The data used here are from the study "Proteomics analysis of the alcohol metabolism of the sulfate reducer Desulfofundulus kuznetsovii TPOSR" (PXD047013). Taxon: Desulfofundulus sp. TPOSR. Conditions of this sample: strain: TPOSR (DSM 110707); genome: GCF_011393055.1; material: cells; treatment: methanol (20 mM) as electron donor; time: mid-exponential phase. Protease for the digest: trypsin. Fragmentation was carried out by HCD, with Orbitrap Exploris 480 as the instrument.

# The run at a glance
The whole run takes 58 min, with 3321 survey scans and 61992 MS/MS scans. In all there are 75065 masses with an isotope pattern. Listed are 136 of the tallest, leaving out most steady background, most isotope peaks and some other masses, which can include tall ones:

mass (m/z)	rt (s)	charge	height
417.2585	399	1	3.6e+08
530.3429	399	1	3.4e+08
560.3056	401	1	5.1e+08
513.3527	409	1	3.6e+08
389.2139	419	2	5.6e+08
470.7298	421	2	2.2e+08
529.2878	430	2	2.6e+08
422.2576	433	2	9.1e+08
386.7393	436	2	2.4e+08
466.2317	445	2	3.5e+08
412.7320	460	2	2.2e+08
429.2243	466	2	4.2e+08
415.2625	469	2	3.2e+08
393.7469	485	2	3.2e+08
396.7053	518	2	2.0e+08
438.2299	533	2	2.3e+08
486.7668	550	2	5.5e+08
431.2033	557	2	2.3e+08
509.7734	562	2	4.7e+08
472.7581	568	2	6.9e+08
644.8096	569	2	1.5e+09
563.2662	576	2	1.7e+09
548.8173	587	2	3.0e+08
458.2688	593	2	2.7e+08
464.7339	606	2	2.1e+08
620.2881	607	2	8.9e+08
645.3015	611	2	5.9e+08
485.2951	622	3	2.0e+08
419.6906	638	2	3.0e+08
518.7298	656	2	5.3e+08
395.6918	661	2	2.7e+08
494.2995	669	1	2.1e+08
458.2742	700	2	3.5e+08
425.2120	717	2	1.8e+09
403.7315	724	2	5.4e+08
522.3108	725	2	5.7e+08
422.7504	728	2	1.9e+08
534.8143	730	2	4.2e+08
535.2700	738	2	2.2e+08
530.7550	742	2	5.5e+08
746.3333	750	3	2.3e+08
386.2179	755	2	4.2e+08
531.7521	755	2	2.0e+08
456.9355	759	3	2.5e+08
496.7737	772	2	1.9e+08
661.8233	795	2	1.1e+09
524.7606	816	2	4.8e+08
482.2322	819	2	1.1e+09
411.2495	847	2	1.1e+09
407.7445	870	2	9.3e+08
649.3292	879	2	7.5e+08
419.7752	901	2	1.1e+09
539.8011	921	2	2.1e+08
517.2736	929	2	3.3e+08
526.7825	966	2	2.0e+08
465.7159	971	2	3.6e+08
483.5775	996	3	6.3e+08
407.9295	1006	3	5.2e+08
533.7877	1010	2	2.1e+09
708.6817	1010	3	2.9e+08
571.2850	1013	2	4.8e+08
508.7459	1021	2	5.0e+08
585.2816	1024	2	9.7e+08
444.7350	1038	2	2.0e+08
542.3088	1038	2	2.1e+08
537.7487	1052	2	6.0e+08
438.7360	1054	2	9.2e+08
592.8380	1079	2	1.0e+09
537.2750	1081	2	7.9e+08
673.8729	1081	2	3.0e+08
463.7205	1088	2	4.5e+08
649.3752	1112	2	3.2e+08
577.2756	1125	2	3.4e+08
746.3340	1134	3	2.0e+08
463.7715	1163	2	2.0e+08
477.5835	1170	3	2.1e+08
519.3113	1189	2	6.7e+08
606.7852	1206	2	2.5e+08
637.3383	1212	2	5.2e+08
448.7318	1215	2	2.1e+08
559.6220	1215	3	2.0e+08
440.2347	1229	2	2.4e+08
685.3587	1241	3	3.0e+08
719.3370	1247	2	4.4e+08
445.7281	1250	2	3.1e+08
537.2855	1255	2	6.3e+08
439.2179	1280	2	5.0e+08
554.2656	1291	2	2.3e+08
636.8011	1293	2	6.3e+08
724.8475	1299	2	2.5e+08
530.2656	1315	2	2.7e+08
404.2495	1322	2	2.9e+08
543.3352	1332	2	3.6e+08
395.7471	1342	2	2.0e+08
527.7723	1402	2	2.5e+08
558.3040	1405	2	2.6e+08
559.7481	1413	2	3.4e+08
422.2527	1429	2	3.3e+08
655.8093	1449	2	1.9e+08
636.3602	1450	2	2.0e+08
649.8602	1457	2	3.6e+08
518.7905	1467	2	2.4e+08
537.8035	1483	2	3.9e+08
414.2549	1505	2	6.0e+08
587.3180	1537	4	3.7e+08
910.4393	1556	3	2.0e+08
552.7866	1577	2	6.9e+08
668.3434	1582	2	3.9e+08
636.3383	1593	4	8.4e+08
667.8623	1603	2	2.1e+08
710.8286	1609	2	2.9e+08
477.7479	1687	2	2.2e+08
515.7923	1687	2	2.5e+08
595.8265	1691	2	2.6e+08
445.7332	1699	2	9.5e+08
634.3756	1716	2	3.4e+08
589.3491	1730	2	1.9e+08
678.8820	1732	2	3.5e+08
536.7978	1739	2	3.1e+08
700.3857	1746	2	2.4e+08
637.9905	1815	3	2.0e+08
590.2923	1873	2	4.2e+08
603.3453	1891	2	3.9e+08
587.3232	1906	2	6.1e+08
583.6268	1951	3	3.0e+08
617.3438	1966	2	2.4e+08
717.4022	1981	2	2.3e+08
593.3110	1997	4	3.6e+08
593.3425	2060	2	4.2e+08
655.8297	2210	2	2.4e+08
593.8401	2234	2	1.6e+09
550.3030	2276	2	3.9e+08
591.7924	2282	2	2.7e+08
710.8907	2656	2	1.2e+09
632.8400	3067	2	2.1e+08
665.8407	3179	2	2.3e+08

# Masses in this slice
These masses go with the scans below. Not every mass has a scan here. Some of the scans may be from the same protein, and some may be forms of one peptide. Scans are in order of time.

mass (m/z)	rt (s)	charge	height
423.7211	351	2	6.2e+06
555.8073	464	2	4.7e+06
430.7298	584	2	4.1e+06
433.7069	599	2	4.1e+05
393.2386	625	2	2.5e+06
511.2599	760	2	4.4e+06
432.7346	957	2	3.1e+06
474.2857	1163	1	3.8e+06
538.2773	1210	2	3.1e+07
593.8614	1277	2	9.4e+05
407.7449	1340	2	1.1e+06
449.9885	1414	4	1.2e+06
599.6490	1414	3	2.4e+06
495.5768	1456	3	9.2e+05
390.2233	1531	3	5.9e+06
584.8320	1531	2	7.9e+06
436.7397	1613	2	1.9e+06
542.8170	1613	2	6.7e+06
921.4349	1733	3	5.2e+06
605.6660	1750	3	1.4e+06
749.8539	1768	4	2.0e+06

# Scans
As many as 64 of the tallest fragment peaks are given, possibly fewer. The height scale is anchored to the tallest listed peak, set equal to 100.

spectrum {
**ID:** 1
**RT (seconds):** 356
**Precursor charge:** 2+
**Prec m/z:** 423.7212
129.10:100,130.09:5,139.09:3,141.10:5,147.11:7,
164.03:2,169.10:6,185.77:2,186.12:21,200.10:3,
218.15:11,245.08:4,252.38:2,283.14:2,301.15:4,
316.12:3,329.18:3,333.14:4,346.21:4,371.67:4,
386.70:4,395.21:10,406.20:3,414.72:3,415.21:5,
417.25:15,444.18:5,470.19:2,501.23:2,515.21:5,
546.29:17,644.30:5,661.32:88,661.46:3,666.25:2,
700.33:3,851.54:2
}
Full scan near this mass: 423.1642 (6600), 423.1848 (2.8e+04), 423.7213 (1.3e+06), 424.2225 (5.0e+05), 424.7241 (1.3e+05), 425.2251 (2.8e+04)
Candidate: GKDEAQAK - 99%
Interpreted peaks: 129.10: y1-H2O; 130.09: y1-NH3; 147.11: y1; 169.10: b2-NH3; 186.12: b2; 200.10: int AQ; 218.15: y2; 245.08: int DE; 283.14: b3-H2O; 301.15: b3; 316.12: int DEA; 329.18: y3-NH3; 346.21: y3; 386.70: y7-NH3^2; 395.21: y7^2; 414.72: prec-H2O^2; 415.21: prec-NH3^2; 417.25: y4; 444.18: int DEAQ; 501.23: b5; 546.29: y5; 661.32: y6; 700.33: b7

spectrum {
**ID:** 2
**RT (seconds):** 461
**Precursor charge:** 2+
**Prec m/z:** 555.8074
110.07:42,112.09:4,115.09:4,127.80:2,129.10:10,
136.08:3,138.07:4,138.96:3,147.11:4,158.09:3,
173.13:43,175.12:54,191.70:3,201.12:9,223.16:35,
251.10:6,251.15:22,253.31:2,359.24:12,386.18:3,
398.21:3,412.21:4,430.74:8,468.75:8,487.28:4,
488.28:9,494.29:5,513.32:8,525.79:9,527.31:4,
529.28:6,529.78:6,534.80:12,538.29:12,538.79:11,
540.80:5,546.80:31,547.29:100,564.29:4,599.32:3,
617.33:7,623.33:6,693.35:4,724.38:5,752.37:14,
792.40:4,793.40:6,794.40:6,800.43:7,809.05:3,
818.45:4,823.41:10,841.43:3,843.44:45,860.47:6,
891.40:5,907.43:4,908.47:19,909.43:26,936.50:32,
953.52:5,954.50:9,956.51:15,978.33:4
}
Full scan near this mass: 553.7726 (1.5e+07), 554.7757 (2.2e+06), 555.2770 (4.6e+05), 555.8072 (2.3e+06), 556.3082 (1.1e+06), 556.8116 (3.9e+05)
Candidate: HISREEALR - 99%
Interpreted peaks: 110.07: imm H; 112.09: imm R-NH3; 158.09: y1-NH3; 173.13: int IS-CO; 175.12: y1; 201.12: int IS; 223.16: a2; 251.15: b2; 359.24: y3; 412.21: b7^2; 430.74: y7^2; 468.75: b8^2; 487.28: y8^2; 488.28: y4; 494.29: b4; 546.80: prec-H2O^2; 547.29: prec-NH3^2; 599.32: y5-H2O; 617.33: y5; 623.33: b5; 724.38: a6; 752.37: b6; 823.41: b7; 843.44: y7-NH3; 860.47: y7; 936.50: b8; 956.51: y8-NH3

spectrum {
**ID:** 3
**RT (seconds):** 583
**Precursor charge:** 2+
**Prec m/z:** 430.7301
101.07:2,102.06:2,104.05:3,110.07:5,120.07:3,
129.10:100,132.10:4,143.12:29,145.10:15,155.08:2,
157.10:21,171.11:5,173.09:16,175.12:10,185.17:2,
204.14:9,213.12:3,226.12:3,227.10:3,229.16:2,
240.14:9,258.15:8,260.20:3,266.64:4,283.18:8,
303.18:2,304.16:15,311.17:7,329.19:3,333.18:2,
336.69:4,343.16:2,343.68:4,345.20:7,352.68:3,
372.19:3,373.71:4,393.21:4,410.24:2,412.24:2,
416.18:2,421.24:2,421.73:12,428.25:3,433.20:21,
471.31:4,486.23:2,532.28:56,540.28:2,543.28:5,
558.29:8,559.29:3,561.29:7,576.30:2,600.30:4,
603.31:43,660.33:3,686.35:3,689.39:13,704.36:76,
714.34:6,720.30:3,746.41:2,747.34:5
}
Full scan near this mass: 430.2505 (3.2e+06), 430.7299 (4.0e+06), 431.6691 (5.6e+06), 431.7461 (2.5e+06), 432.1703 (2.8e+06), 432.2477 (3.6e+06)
Candidate: GVTAVEER - 99%
Interpreted peaks: 102.06: imm E; 129.10: a2; 143.12: int AV-CO; 145.10: int TA-CO; 155.08: int TA-H2O; 157.10: b2; 171.11: int AV; 173.09: int TA; 175.12: y1; 240.14: b3-H2O; 258.15: b3; 266.64: y4^2; 304.16: y2; 311.17: b4-H2O; 329.19: b4; 343.68: y6-H2O^2; 352.68: y6^2; 393.21: y7-H2O^2; 410.24: b5-H2O; 416.18: y3-NH3; 421.73: prec-H2O^2; 428.25: b5; 433.20: y3; 532.28: y4; 603.31: y5; 704.36: y6

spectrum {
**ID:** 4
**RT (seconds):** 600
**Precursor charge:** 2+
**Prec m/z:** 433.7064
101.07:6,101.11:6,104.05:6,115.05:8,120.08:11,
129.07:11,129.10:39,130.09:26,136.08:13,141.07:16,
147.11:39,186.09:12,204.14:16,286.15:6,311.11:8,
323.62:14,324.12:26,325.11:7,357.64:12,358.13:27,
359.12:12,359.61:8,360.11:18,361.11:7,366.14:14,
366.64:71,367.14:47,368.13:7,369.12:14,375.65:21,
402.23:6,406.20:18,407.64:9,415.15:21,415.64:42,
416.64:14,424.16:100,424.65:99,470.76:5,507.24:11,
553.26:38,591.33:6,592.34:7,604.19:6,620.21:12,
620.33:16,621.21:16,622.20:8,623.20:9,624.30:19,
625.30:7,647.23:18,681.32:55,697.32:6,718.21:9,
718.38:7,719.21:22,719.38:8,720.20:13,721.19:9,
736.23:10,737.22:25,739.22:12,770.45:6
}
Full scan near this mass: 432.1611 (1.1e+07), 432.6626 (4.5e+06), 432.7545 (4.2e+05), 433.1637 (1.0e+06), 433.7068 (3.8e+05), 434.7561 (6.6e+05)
Candidate: GGAGAFSDGK - 99%
Interpreted peaks: 101.11: imm K; 115.05: b2; 120.08: imm F; 129.10: y1-H2O; 130.09: y1-NH3; 147.11: y1; 186.09: b3; 204.14: y2; 406.20: y4; 553.26: y5; 624.30: y6; 681.32: y7

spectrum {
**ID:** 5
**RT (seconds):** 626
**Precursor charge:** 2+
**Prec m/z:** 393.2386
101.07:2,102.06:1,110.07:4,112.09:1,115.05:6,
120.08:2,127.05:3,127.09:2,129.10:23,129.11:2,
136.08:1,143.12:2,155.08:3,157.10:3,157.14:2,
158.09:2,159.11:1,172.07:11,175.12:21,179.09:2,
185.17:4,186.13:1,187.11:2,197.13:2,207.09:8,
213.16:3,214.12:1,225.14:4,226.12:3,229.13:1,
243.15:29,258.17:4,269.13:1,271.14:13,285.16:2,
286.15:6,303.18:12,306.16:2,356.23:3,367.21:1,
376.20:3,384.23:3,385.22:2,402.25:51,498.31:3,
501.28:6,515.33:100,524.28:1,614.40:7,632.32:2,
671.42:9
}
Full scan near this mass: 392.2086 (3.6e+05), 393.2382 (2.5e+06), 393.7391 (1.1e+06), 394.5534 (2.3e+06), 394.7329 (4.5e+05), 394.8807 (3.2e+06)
Candidate: GGGVIVQR - 99%
Interpreted peaks: 101.07: imm Q; 112.09: imm R-NH3; 115.05: b2; 129.10: int GV-CO; 129.11: imm R; 157.10: int GV; 158.09: y1-NH3; 172.07: b3; 175.12: y1; 185.17: int VI-CO; 213.16: int VI; 214.12: int GGV; 243.15: a4; 258.17: y4^2; 271.14: b4; 286.15: y2-NH3; 303.18: y2; 385.22: y3-NH3; 402.25: y3; 498.31: y4-NH3; 515.33: y4; 614.40: y5; 671.42: y6

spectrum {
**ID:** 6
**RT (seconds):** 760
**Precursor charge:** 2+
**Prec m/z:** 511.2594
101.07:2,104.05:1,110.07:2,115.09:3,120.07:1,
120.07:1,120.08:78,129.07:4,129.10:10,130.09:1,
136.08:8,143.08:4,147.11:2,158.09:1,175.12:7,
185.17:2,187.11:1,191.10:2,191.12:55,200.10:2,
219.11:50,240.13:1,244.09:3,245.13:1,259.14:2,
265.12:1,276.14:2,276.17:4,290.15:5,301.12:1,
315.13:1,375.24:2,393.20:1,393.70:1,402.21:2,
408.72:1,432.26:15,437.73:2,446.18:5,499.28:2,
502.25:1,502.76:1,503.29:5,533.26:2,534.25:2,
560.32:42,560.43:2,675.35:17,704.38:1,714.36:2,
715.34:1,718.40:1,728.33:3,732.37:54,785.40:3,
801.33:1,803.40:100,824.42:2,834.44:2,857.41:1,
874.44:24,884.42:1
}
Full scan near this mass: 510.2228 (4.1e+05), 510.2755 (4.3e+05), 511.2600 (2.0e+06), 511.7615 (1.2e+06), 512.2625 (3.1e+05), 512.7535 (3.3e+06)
Candidate: FAAGDGAGVTR - 99%
Interpreted peaks: 101.07: int AG-CO; 115.09: int AA-CO; 120.08: imm F; 129.07: int AG; 143.08: int AA; 158.09: y1-NH3; 175.12: y1; 191.12: a2; 200.10: int AAG; 219.11: b2; 244.09: int AGD; 259.14: y2-NH3; 276.17: y2; 290.15: b3; 301.12: int AGDG; 315.13: int AAGD; 375.24: y3; 393.20: y9-H2O^2; 402.21: y9^2; 432.26: y4; 437.73: y10^2; 502.25: prec-H2O^2; 503.29: y5; 560.32: y6; 675.35: y7; 714.36: y8-H2O; 715.34: y8-NH3; 732.37: y8; 785.40: y9-H2O; 803.40: y9; 857.41: y10-NH3; 874.44: y10

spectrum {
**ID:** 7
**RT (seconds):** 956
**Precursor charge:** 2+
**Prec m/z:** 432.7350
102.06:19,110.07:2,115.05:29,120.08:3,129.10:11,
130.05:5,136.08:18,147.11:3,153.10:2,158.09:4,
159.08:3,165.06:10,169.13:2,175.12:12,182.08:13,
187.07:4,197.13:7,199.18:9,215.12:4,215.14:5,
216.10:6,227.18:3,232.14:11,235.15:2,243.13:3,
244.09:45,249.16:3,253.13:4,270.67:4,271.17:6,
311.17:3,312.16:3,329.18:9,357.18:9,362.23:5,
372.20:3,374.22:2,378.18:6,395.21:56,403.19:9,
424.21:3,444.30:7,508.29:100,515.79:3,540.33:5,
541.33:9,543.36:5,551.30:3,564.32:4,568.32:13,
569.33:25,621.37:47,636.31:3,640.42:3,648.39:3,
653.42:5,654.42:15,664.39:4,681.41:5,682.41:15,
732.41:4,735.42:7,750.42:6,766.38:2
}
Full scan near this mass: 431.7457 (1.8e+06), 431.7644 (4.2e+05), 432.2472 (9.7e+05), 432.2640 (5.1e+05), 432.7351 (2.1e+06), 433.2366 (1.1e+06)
Candidate: GGEIIYGR - 99%
Interpreted peaks: 102.06: imm E; 115.05: b2; 136.08: imm Y; 158.09: y1-NH3; 159.08: int GE-CO; 175.12: y1; 187.07: int GE; 199.18: int II-CO; 215.12: y2-NH3; 215.14: int EI-CO; 216.10: a3; 227.18: int II; 232.14: y2; 243.13: int EI; 244.09: b3; 329.18: a4; 357.18: b4; 378.18: y3-NH3; 395.21: y3; 508.29: y4; 621.37: y5; 732.41: y6-H2O; 750.42: y6

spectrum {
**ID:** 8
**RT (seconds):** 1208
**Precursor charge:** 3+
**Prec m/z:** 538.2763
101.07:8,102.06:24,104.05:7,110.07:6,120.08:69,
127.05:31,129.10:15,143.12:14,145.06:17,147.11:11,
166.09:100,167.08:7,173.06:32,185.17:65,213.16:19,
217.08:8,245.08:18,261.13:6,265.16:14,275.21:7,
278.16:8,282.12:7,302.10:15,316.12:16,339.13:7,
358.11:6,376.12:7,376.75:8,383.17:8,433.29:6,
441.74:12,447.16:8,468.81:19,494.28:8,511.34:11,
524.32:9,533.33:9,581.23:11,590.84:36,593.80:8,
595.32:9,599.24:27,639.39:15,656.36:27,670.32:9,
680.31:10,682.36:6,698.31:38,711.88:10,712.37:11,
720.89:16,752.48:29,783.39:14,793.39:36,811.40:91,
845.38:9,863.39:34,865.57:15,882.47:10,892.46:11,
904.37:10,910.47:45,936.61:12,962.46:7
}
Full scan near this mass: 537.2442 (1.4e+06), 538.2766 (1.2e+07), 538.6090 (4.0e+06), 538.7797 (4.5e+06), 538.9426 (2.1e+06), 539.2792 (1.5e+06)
Candidate: GDEMDEAIIQHVKK - 99%
Interpreted peaks: 101.07: imm Q; 102.06: imm E; 104.05: imm M; 110.07: imm H; 129.10: y1-H2O; 145.06: a2; 147.11: y1; 173.06: b2; 275.21: y2; 302.10: b3; 316.12: int DEA; 358.11: int DEM-H2O; 376.12: int DEM; 376.75: y6^2; 433.29: y7^2; 447.16: int MDEA; 468.81: y8^2; 511.34: y4; 524.32: y9-H2O^2; 533.33: y9^2; 590.84: y10^2; 639.39: y5; 656.36: y11^2; 711.88: y12-H2O^2; 712.37: y12-NH3^2; 720.89: y12^2; 752.48: y6; 865.57: y7; 936.61: y8

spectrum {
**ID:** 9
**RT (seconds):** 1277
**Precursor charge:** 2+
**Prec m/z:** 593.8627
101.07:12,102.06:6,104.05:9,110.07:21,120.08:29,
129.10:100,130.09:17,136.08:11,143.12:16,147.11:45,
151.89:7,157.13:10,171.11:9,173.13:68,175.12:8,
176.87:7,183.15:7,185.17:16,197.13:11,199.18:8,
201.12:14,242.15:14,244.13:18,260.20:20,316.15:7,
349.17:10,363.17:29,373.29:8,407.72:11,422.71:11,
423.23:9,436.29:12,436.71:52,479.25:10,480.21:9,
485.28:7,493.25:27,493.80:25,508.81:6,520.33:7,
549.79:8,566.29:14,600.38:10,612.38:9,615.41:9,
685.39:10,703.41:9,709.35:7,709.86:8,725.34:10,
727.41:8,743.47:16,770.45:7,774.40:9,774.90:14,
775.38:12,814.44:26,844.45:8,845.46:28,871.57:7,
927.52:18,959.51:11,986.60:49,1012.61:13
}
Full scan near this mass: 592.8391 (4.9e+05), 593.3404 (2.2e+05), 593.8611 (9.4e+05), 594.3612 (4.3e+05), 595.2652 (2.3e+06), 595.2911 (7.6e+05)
Candidate: SIDKQLEIIK - 90%
Interpreted peaks: 101.07: imm Q; 102.06: imm E; 129.10: y1-H2O; 130.09: y1-NH3; 147.11: y1; 173.13: a2; 201.12: b2; 260.20: y2; 316.15: b3; 373.29: y3; 407.72: b7^2; 436.29: y7^2; 485.28: y8-NH3^2; 493.80: y8^2; 615.41: y5; 685.39: b6; 743.47: y6; 814.44: b7; 871.57: y7; 927.52: b8; 986.60: y8

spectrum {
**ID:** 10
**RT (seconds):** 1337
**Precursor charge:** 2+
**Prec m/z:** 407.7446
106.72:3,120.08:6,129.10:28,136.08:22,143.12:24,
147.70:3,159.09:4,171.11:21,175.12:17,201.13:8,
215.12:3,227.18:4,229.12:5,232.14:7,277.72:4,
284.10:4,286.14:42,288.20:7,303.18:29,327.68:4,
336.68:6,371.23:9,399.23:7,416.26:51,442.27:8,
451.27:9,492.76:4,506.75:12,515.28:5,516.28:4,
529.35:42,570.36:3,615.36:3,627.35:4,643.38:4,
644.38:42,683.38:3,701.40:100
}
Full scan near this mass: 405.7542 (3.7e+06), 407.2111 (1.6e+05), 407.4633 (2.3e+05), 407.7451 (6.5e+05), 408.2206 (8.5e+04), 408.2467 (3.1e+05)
Candidate: LGDLLAGR - 99%
Interpreted peaks: 143.12: a2; 171.11: b2; 175.12: y1; 201.13: int DL-CO; 215.12: y2-NH3; 227.18: int LL; 229.12: int DL; 232.14: y2; 286.14: b3; 303.18: y3; 371.23: a4; 399.23: b4; 416.26: y4; 529.35: y5; 627.35: y6-NH3; 644.38: y6; 683.38: y7-H2O; 701.40: y7

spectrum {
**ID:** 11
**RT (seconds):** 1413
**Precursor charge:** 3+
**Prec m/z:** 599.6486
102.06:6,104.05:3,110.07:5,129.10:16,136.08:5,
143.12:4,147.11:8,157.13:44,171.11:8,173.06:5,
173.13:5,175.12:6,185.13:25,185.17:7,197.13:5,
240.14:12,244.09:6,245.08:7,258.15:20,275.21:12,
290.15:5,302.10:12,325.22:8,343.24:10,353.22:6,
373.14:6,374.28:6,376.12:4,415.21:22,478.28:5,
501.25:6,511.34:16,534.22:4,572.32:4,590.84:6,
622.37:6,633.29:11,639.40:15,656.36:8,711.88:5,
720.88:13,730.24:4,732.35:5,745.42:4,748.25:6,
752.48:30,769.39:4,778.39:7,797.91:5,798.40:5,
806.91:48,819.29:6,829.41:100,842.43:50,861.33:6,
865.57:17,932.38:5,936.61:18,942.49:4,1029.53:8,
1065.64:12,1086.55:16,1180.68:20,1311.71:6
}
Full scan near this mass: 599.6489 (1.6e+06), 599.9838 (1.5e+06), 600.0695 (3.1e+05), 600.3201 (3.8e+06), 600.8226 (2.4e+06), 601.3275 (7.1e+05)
Against scan 8, the neutral mass is about 184.12 Da heavier. Shared peaks include scan 8's y4, y5, y6, y7, y8, y10^2, y11^2 and y12^2.
Candidate: IAGDEMDEAIIQHVKK - 99%
Interpreted peaks: 102.06: imm E; 104.05: imm M; 110.07: imm H; 129.10: y1-H2O; 147.11: y1; 157.13: a2; 173.06: int GD; 185.13: b2; 244.09: int AGD; 245.08: int DE; 275.21: y2; 302.10: int GDE; 373.14: int AGDE; 374.28: y3; 376.12: int DEM; 478.28: int IQHV; 511.34: y4; 590.84: y10^2; 622.37: y5-NH3; 639.40: y5; 656.36: y11^2; 711.88: y12-H2O^2; 720.88: y12^2; 752.48: y6; 769.39: y13-H2O^2; 778.39: y13^2; 797.91: y14-H2O^2; 798.40: y14-NH3^2; 806.91: y14^2; 842.43: y15^2; 861.33: b8; 865.57: y7; 932.38: b9; 936.61: y8; 1065.64: y9; 1180.68: y10; 1311.71: y11

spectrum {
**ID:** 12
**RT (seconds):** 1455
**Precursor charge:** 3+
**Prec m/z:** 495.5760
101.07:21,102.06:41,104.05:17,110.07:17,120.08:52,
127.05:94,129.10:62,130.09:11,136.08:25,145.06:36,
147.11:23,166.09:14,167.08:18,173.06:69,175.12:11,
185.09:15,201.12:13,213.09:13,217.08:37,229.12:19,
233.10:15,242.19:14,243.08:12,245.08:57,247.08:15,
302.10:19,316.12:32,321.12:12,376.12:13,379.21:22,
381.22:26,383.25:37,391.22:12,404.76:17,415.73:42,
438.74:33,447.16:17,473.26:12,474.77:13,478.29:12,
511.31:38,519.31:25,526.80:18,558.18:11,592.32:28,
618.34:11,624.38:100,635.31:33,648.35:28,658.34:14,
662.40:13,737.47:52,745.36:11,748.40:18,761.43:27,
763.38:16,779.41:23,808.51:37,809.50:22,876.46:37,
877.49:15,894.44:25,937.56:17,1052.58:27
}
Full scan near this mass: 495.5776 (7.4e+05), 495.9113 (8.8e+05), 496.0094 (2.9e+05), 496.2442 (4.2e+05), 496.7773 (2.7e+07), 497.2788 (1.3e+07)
Relative to scan 8, this peptide measures about 128.10 Da lighter. Recurring here: that scan's b2, b3 and y1. Shifted by that mass: that scan's y4 to 383.25 (y3 here), y5 to 511.31 (y4 here), y6 to 624.38 (y5 here), y7 to 737.47 (y6 here), y8 to 808.51 (y7 here).
Candidate: GDEMDEAIIQHVK - 99%
Interpreted peaks: 101.07: imm Q; 102.06: imm E; 104.05: imm M; 110.07: imm H; 129.10: y1-H2O; 130.09: y1-NH3; 145.06: a2; 147.11: y1; 173.06: b2; 302.10: b3; 316.12: int DEA; 376.12: int DEM; 379.21: int IQH; 383.25: y3; 404.76: y7^2; 447.16: int MDEA; 478.29: int IQHV; 511.31: y4; 526.80: y9^2; 592.32: y10^2; 624.38: y5; 737.47: y6; 808.51: y7; 937.56: y8; 1052.58: y9

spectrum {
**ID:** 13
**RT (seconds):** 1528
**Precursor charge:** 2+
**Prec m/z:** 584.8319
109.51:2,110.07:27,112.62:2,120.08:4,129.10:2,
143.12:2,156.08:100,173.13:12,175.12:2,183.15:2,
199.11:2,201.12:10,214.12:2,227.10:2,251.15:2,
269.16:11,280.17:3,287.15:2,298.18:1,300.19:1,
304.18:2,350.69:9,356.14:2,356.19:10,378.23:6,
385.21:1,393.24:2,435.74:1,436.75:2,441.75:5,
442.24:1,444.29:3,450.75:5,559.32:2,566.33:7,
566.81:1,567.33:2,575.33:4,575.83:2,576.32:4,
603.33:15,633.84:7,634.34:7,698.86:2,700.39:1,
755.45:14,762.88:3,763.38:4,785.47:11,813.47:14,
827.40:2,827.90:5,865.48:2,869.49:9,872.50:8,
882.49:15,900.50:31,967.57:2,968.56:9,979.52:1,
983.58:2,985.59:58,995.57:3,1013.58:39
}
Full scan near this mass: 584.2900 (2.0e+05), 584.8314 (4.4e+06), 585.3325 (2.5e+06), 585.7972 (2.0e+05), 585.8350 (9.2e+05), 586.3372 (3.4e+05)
Candidate: FREGLPISIH - 99%
Interpreted peaks: 110.07: imm H; 120.08: imm F; 156.08: y1; 173.13: int IS-CO; 201.12: int IS; 251.15: y2-H2O; 269.16: y2; 280.17: int PIS-H2O; 287.15: b2-NH3; 298.18: int PIS; 304.18: b2; 350.69: b6^2; 356.19: y3; 441.75: b8-H2O^2; 442.24: b8-NH3^2; 450.75: b8^2; 566.33: y5; 575.33: a5; 575.83: prec-H2O^2; 603.33: b5; 700.39: b6; 785.47: a7; 813.47: b7; 865.48: y8; 882.49: b8-H2O; 900.50: b8; 985.59: a9; 995.57: b9-H2O; 1013.58: b9

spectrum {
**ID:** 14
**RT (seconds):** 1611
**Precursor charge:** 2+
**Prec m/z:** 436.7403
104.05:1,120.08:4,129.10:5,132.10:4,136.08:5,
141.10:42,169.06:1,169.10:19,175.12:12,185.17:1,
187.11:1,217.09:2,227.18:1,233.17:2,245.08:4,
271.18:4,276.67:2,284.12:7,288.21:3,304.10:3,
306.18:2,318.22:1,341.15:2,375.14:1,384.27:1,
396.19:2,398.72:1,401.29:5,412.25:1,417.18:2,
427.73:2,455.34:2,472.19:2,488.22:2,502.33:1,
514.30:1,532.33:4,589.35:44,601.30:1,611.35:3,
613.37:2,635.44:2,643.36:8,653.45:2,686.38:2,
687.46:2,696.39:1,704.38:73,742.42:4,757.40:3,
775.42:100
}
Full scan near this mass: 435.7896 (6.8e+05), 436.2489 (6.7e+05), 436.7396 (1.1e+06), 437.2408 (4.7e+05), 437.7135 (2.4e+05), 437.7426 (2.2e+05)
Candidate: PADGMIIR - 99%
Interpreted peaks: 104.05: imm M; 141.10: a2; 169.10: b2; 175.12: y1; 227.18: int II; 271.18: y2-NH3; 284.12: b3; 288.21: y2; 304.10: int DGM; 341.15: b4; 375.14: int ADGM; 384.27: y3-NH3; 401.29: y3; 417.18: int DGMI; 427.73: prec-H2O^2; 472.19: b5; 532.33: y4; 589.35: y5; 704.38: y6; 775.42: y7

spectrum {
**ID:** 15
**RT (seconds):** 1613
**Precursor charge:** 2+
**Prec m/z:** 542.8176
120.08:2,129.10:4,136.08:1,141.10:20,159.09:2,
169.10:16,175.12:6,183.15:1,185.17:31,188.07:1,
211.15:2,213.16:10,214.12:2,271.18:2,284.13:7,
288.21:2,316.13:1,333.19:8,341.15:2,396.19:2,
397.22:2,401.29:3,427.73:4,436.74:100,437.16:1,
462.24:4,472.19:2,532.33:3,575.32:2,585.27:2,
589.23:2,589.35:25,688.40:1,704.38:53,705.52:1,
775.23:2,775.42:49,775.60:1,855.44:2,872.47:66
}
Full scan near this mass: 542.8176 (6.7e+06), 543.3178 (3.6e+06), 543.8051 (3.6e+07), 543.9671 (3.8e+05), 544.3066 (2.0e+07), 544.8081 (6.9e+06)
Relative to scan 14, the neutral mass is about 212.15 Da heavier. The two peak together, so the shorter may have broken off the longer in the ion source. Recurring here: that scan's y1, y2, y3, y4, y5, y6 and y7.
Candidate: LVPADGMIIR - 99%
Interpreted peaks: 141.10: int PA-CO; 169.10: int PA; 175.12: y1; 185.17: a2; 213.16: b2; 271.18: y2-NH3; 284.13: int PAD; 288.21: y2; 341.15: int PADG; 401.29: y3; 427.73: y8-H2O^2; 436.74: y8^2; 472.19: int PADGM; 532.33: y4; 585.27: int PADGMI; 589.35: y5; 704.38: y6; 775.42: y7; 855.44: y8-NH3; 872.47: y8

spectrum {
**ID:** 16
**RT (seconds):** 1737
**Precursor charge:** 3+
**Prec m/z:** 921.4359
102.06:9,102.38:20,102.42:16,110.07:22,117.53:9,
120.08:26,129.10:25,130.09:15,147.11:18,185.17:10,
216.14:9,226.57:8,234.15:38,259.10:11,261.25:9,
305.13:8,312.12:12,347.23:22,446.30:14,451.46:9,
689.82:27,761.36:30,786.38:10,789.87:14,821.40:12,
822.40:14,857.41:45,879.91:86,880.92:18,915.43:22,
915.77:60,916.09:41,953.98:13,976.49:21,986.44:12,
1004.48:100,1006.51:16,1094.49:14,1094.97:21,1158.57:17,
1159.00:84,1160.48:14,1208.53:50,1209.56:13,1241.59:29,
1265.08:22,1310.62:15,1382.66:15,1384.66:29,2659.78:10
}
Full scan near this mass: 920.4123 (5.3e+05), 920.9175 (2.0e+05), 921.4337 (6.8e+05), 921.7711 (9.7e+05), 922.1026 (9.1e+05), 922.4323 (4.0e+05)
Candidate: REEVQSGAFPGPEHGFDMSEEVLSK - 99%
Interpreted peaks: 102.06: imm E; 110.07: imm H; 120.08: imm F; 129.10: y1-H2O; 130.09: y1-NH3; 147.11: y1; 216.14: y2-H2O; 234.15: y2; 347.23: y3; 446.30: y4; 689.82: y12^2; 761.36: b14^2; 786.38: b7; 789.87: b15^2; 857.41: b8; 879.91: y16^2; 915.43: prec-H2O^3; 915.77: prec-NH3^3; 976.49: a9; 986.44: b18^2; 1004.48: b9; 1094.49: b20^2; 1158.57: b11; 1159.00: b21^2; 1208.53: b22^2; 1241.59: y11; 1265.08: b23^2; 1384.66: b13

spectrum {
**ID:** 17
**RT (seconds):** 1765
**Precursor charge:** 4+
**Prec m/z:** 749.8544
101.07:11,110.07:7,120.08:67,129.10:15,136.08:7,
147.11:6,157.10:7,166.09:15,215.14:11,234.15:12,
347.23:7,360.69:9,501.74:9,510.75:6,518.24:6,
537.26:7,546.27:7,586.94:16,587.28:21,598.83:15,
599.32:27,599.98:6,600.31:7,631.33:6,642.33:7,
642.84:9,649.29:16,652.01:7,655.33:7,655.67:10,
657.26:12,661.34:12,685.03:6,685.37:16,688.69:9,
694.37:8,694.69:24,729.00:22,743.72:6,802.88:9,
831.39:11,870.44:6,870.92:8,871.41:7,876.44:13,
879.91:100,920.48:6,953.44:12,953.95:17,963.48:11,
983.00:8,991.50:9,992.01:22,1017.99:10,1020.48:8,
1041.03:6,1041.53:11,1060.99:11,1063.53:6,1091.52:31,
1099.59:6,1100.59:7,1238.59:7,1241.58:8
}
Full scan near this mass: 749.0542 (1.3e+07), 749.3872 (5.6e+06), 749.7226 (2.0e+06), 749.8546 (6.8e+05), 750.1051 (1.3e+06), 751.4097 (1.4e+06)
Compared with scan 16, this peptide measures about 234.10 Da heavier. The peaks in common include scan 16's y1, y2, y3, y11 and y16^2. Moved by the same mass: scan 16's b7 to 1020.48 (b9 here), b8 to 1091.52 (b10 here), b9 to 1238.59 (b11 here).
Candidate: AYREEVQSGAFPGPEHGFDMSEEVLSK - 90%
Interpreted peaks: 101.07: imm Q; 110.07: imm H; 120.08: imm F; 129.10: y1-H2O; 136.08: imm Y; 147.11: y1; 215.14: y4-NH3^2; 234.15: y2; 347.23: y3; 501.74: b9-H2O^2; 510.75: b9^2; 518.24: int PGPEH; 537.26: b10-H2O^2; 546.27: b10^2; 586.94: y16^3; 587.28: y16^3 M+1; 649.29: b5; 802.88: y14^2; 831.39: y15^2; 871.41: y16-NH3^2; 876.44: b7; 879.91: y16^2; 953.44: y17^2; 953.95: y17^2 M+1; 1020.48: b9; 1060.99: y20^2; 1091.52: b10; 1238.59: b11; 1241.58: y11

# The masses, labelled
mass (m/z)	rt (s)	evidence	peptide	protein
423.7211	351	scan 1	GKDEAQAK	panB
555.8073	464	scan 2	HISREEALR	panB
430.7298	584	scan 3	GVTAVEER	a variant or close relative of mreB
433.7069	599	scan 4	GGAGAFSDGK	FAD-dependent protein C-terminal domain-containing protein (A0A1M6D481)
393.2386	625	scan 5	GGGVIVQR	FAD-dependent protein C-terminal domain-containing protein (A0A1M6D481)
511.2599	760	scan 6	FAAGDGAGVTR	FAD-dependent protein C-terminal domain-containing protein (A0A1M6D481)
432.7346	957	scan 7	GGEIIYGR	FAD-dependent protein C-terminal domain-containing protein (A0A1M6D481)
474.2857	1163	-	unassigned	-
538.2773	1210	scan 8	GDEMDEAIIQHVKK	mreB
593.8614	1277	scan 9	SIDKQLEIIK	tyrS
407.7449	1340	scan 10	LGDLLAGR	FAD-dependent protein C-terminal domain-containing protein (A0A1M6D481)
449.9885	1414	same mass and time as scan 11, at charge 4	IAGDEMDEAIIQHVKK	mreB
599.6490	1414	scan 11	IAGDEMDEAIIQHVKK	mreB
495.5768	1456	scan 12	GDEMDEAIIQHVK	mreB
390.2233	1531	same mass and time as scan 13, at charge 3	FREGLPISIH	tyrS
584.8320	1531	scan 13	FREGLPISIH	tyrS
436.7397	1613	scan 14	PADGMIIR	tyrS
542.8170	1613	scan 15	LVPADGMIIR	tyrS
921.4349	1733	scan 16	REEVQSGAFPGPEHGFDMSEEVLSK	panB
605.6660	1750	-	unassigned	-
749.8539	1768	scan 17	AYREEVQSGAFPGPEHGFDMSEEVLSK	panB

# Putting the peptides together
- Scans 1, 2, 16 and 17: 4 peptides of 3-methyl-2-oxobutanoate hydroxymethyltransferase (panB, A0A1M6DZG1, Desulfofundulus thermosubterraneus). These scans cover residues 93-101, 158-165 and 250-276 of its 278 residues.
- Scans 3, 8, 11 and 12: 4 peptides of Cell shape-determining protein MreB (mreB, A0A1M6FJQ7, Desulfofundulus thermosubterraneus) or of its close relatives.
- Scans 4, 5, 6, 7 and 10: 5 peptides of FAD-dependent protein C-terminal domain-containing protein (SAMN02745219_00819, A0A1M6D481, Desulfofundulus thermosubterraneus). These scans cover residues 68-77, 194-201, 334-349 and 432-442 of its 465 residues.
- Scans 9, 13, 14 and 15: 4 peptides of Tyrosine--tRNA ligase (tyrS, A0A1M6F513, Desulfofundulus thermosubterraneus). These scans cover residues 3-12, 160-169 and 386-395 of its 408 residues.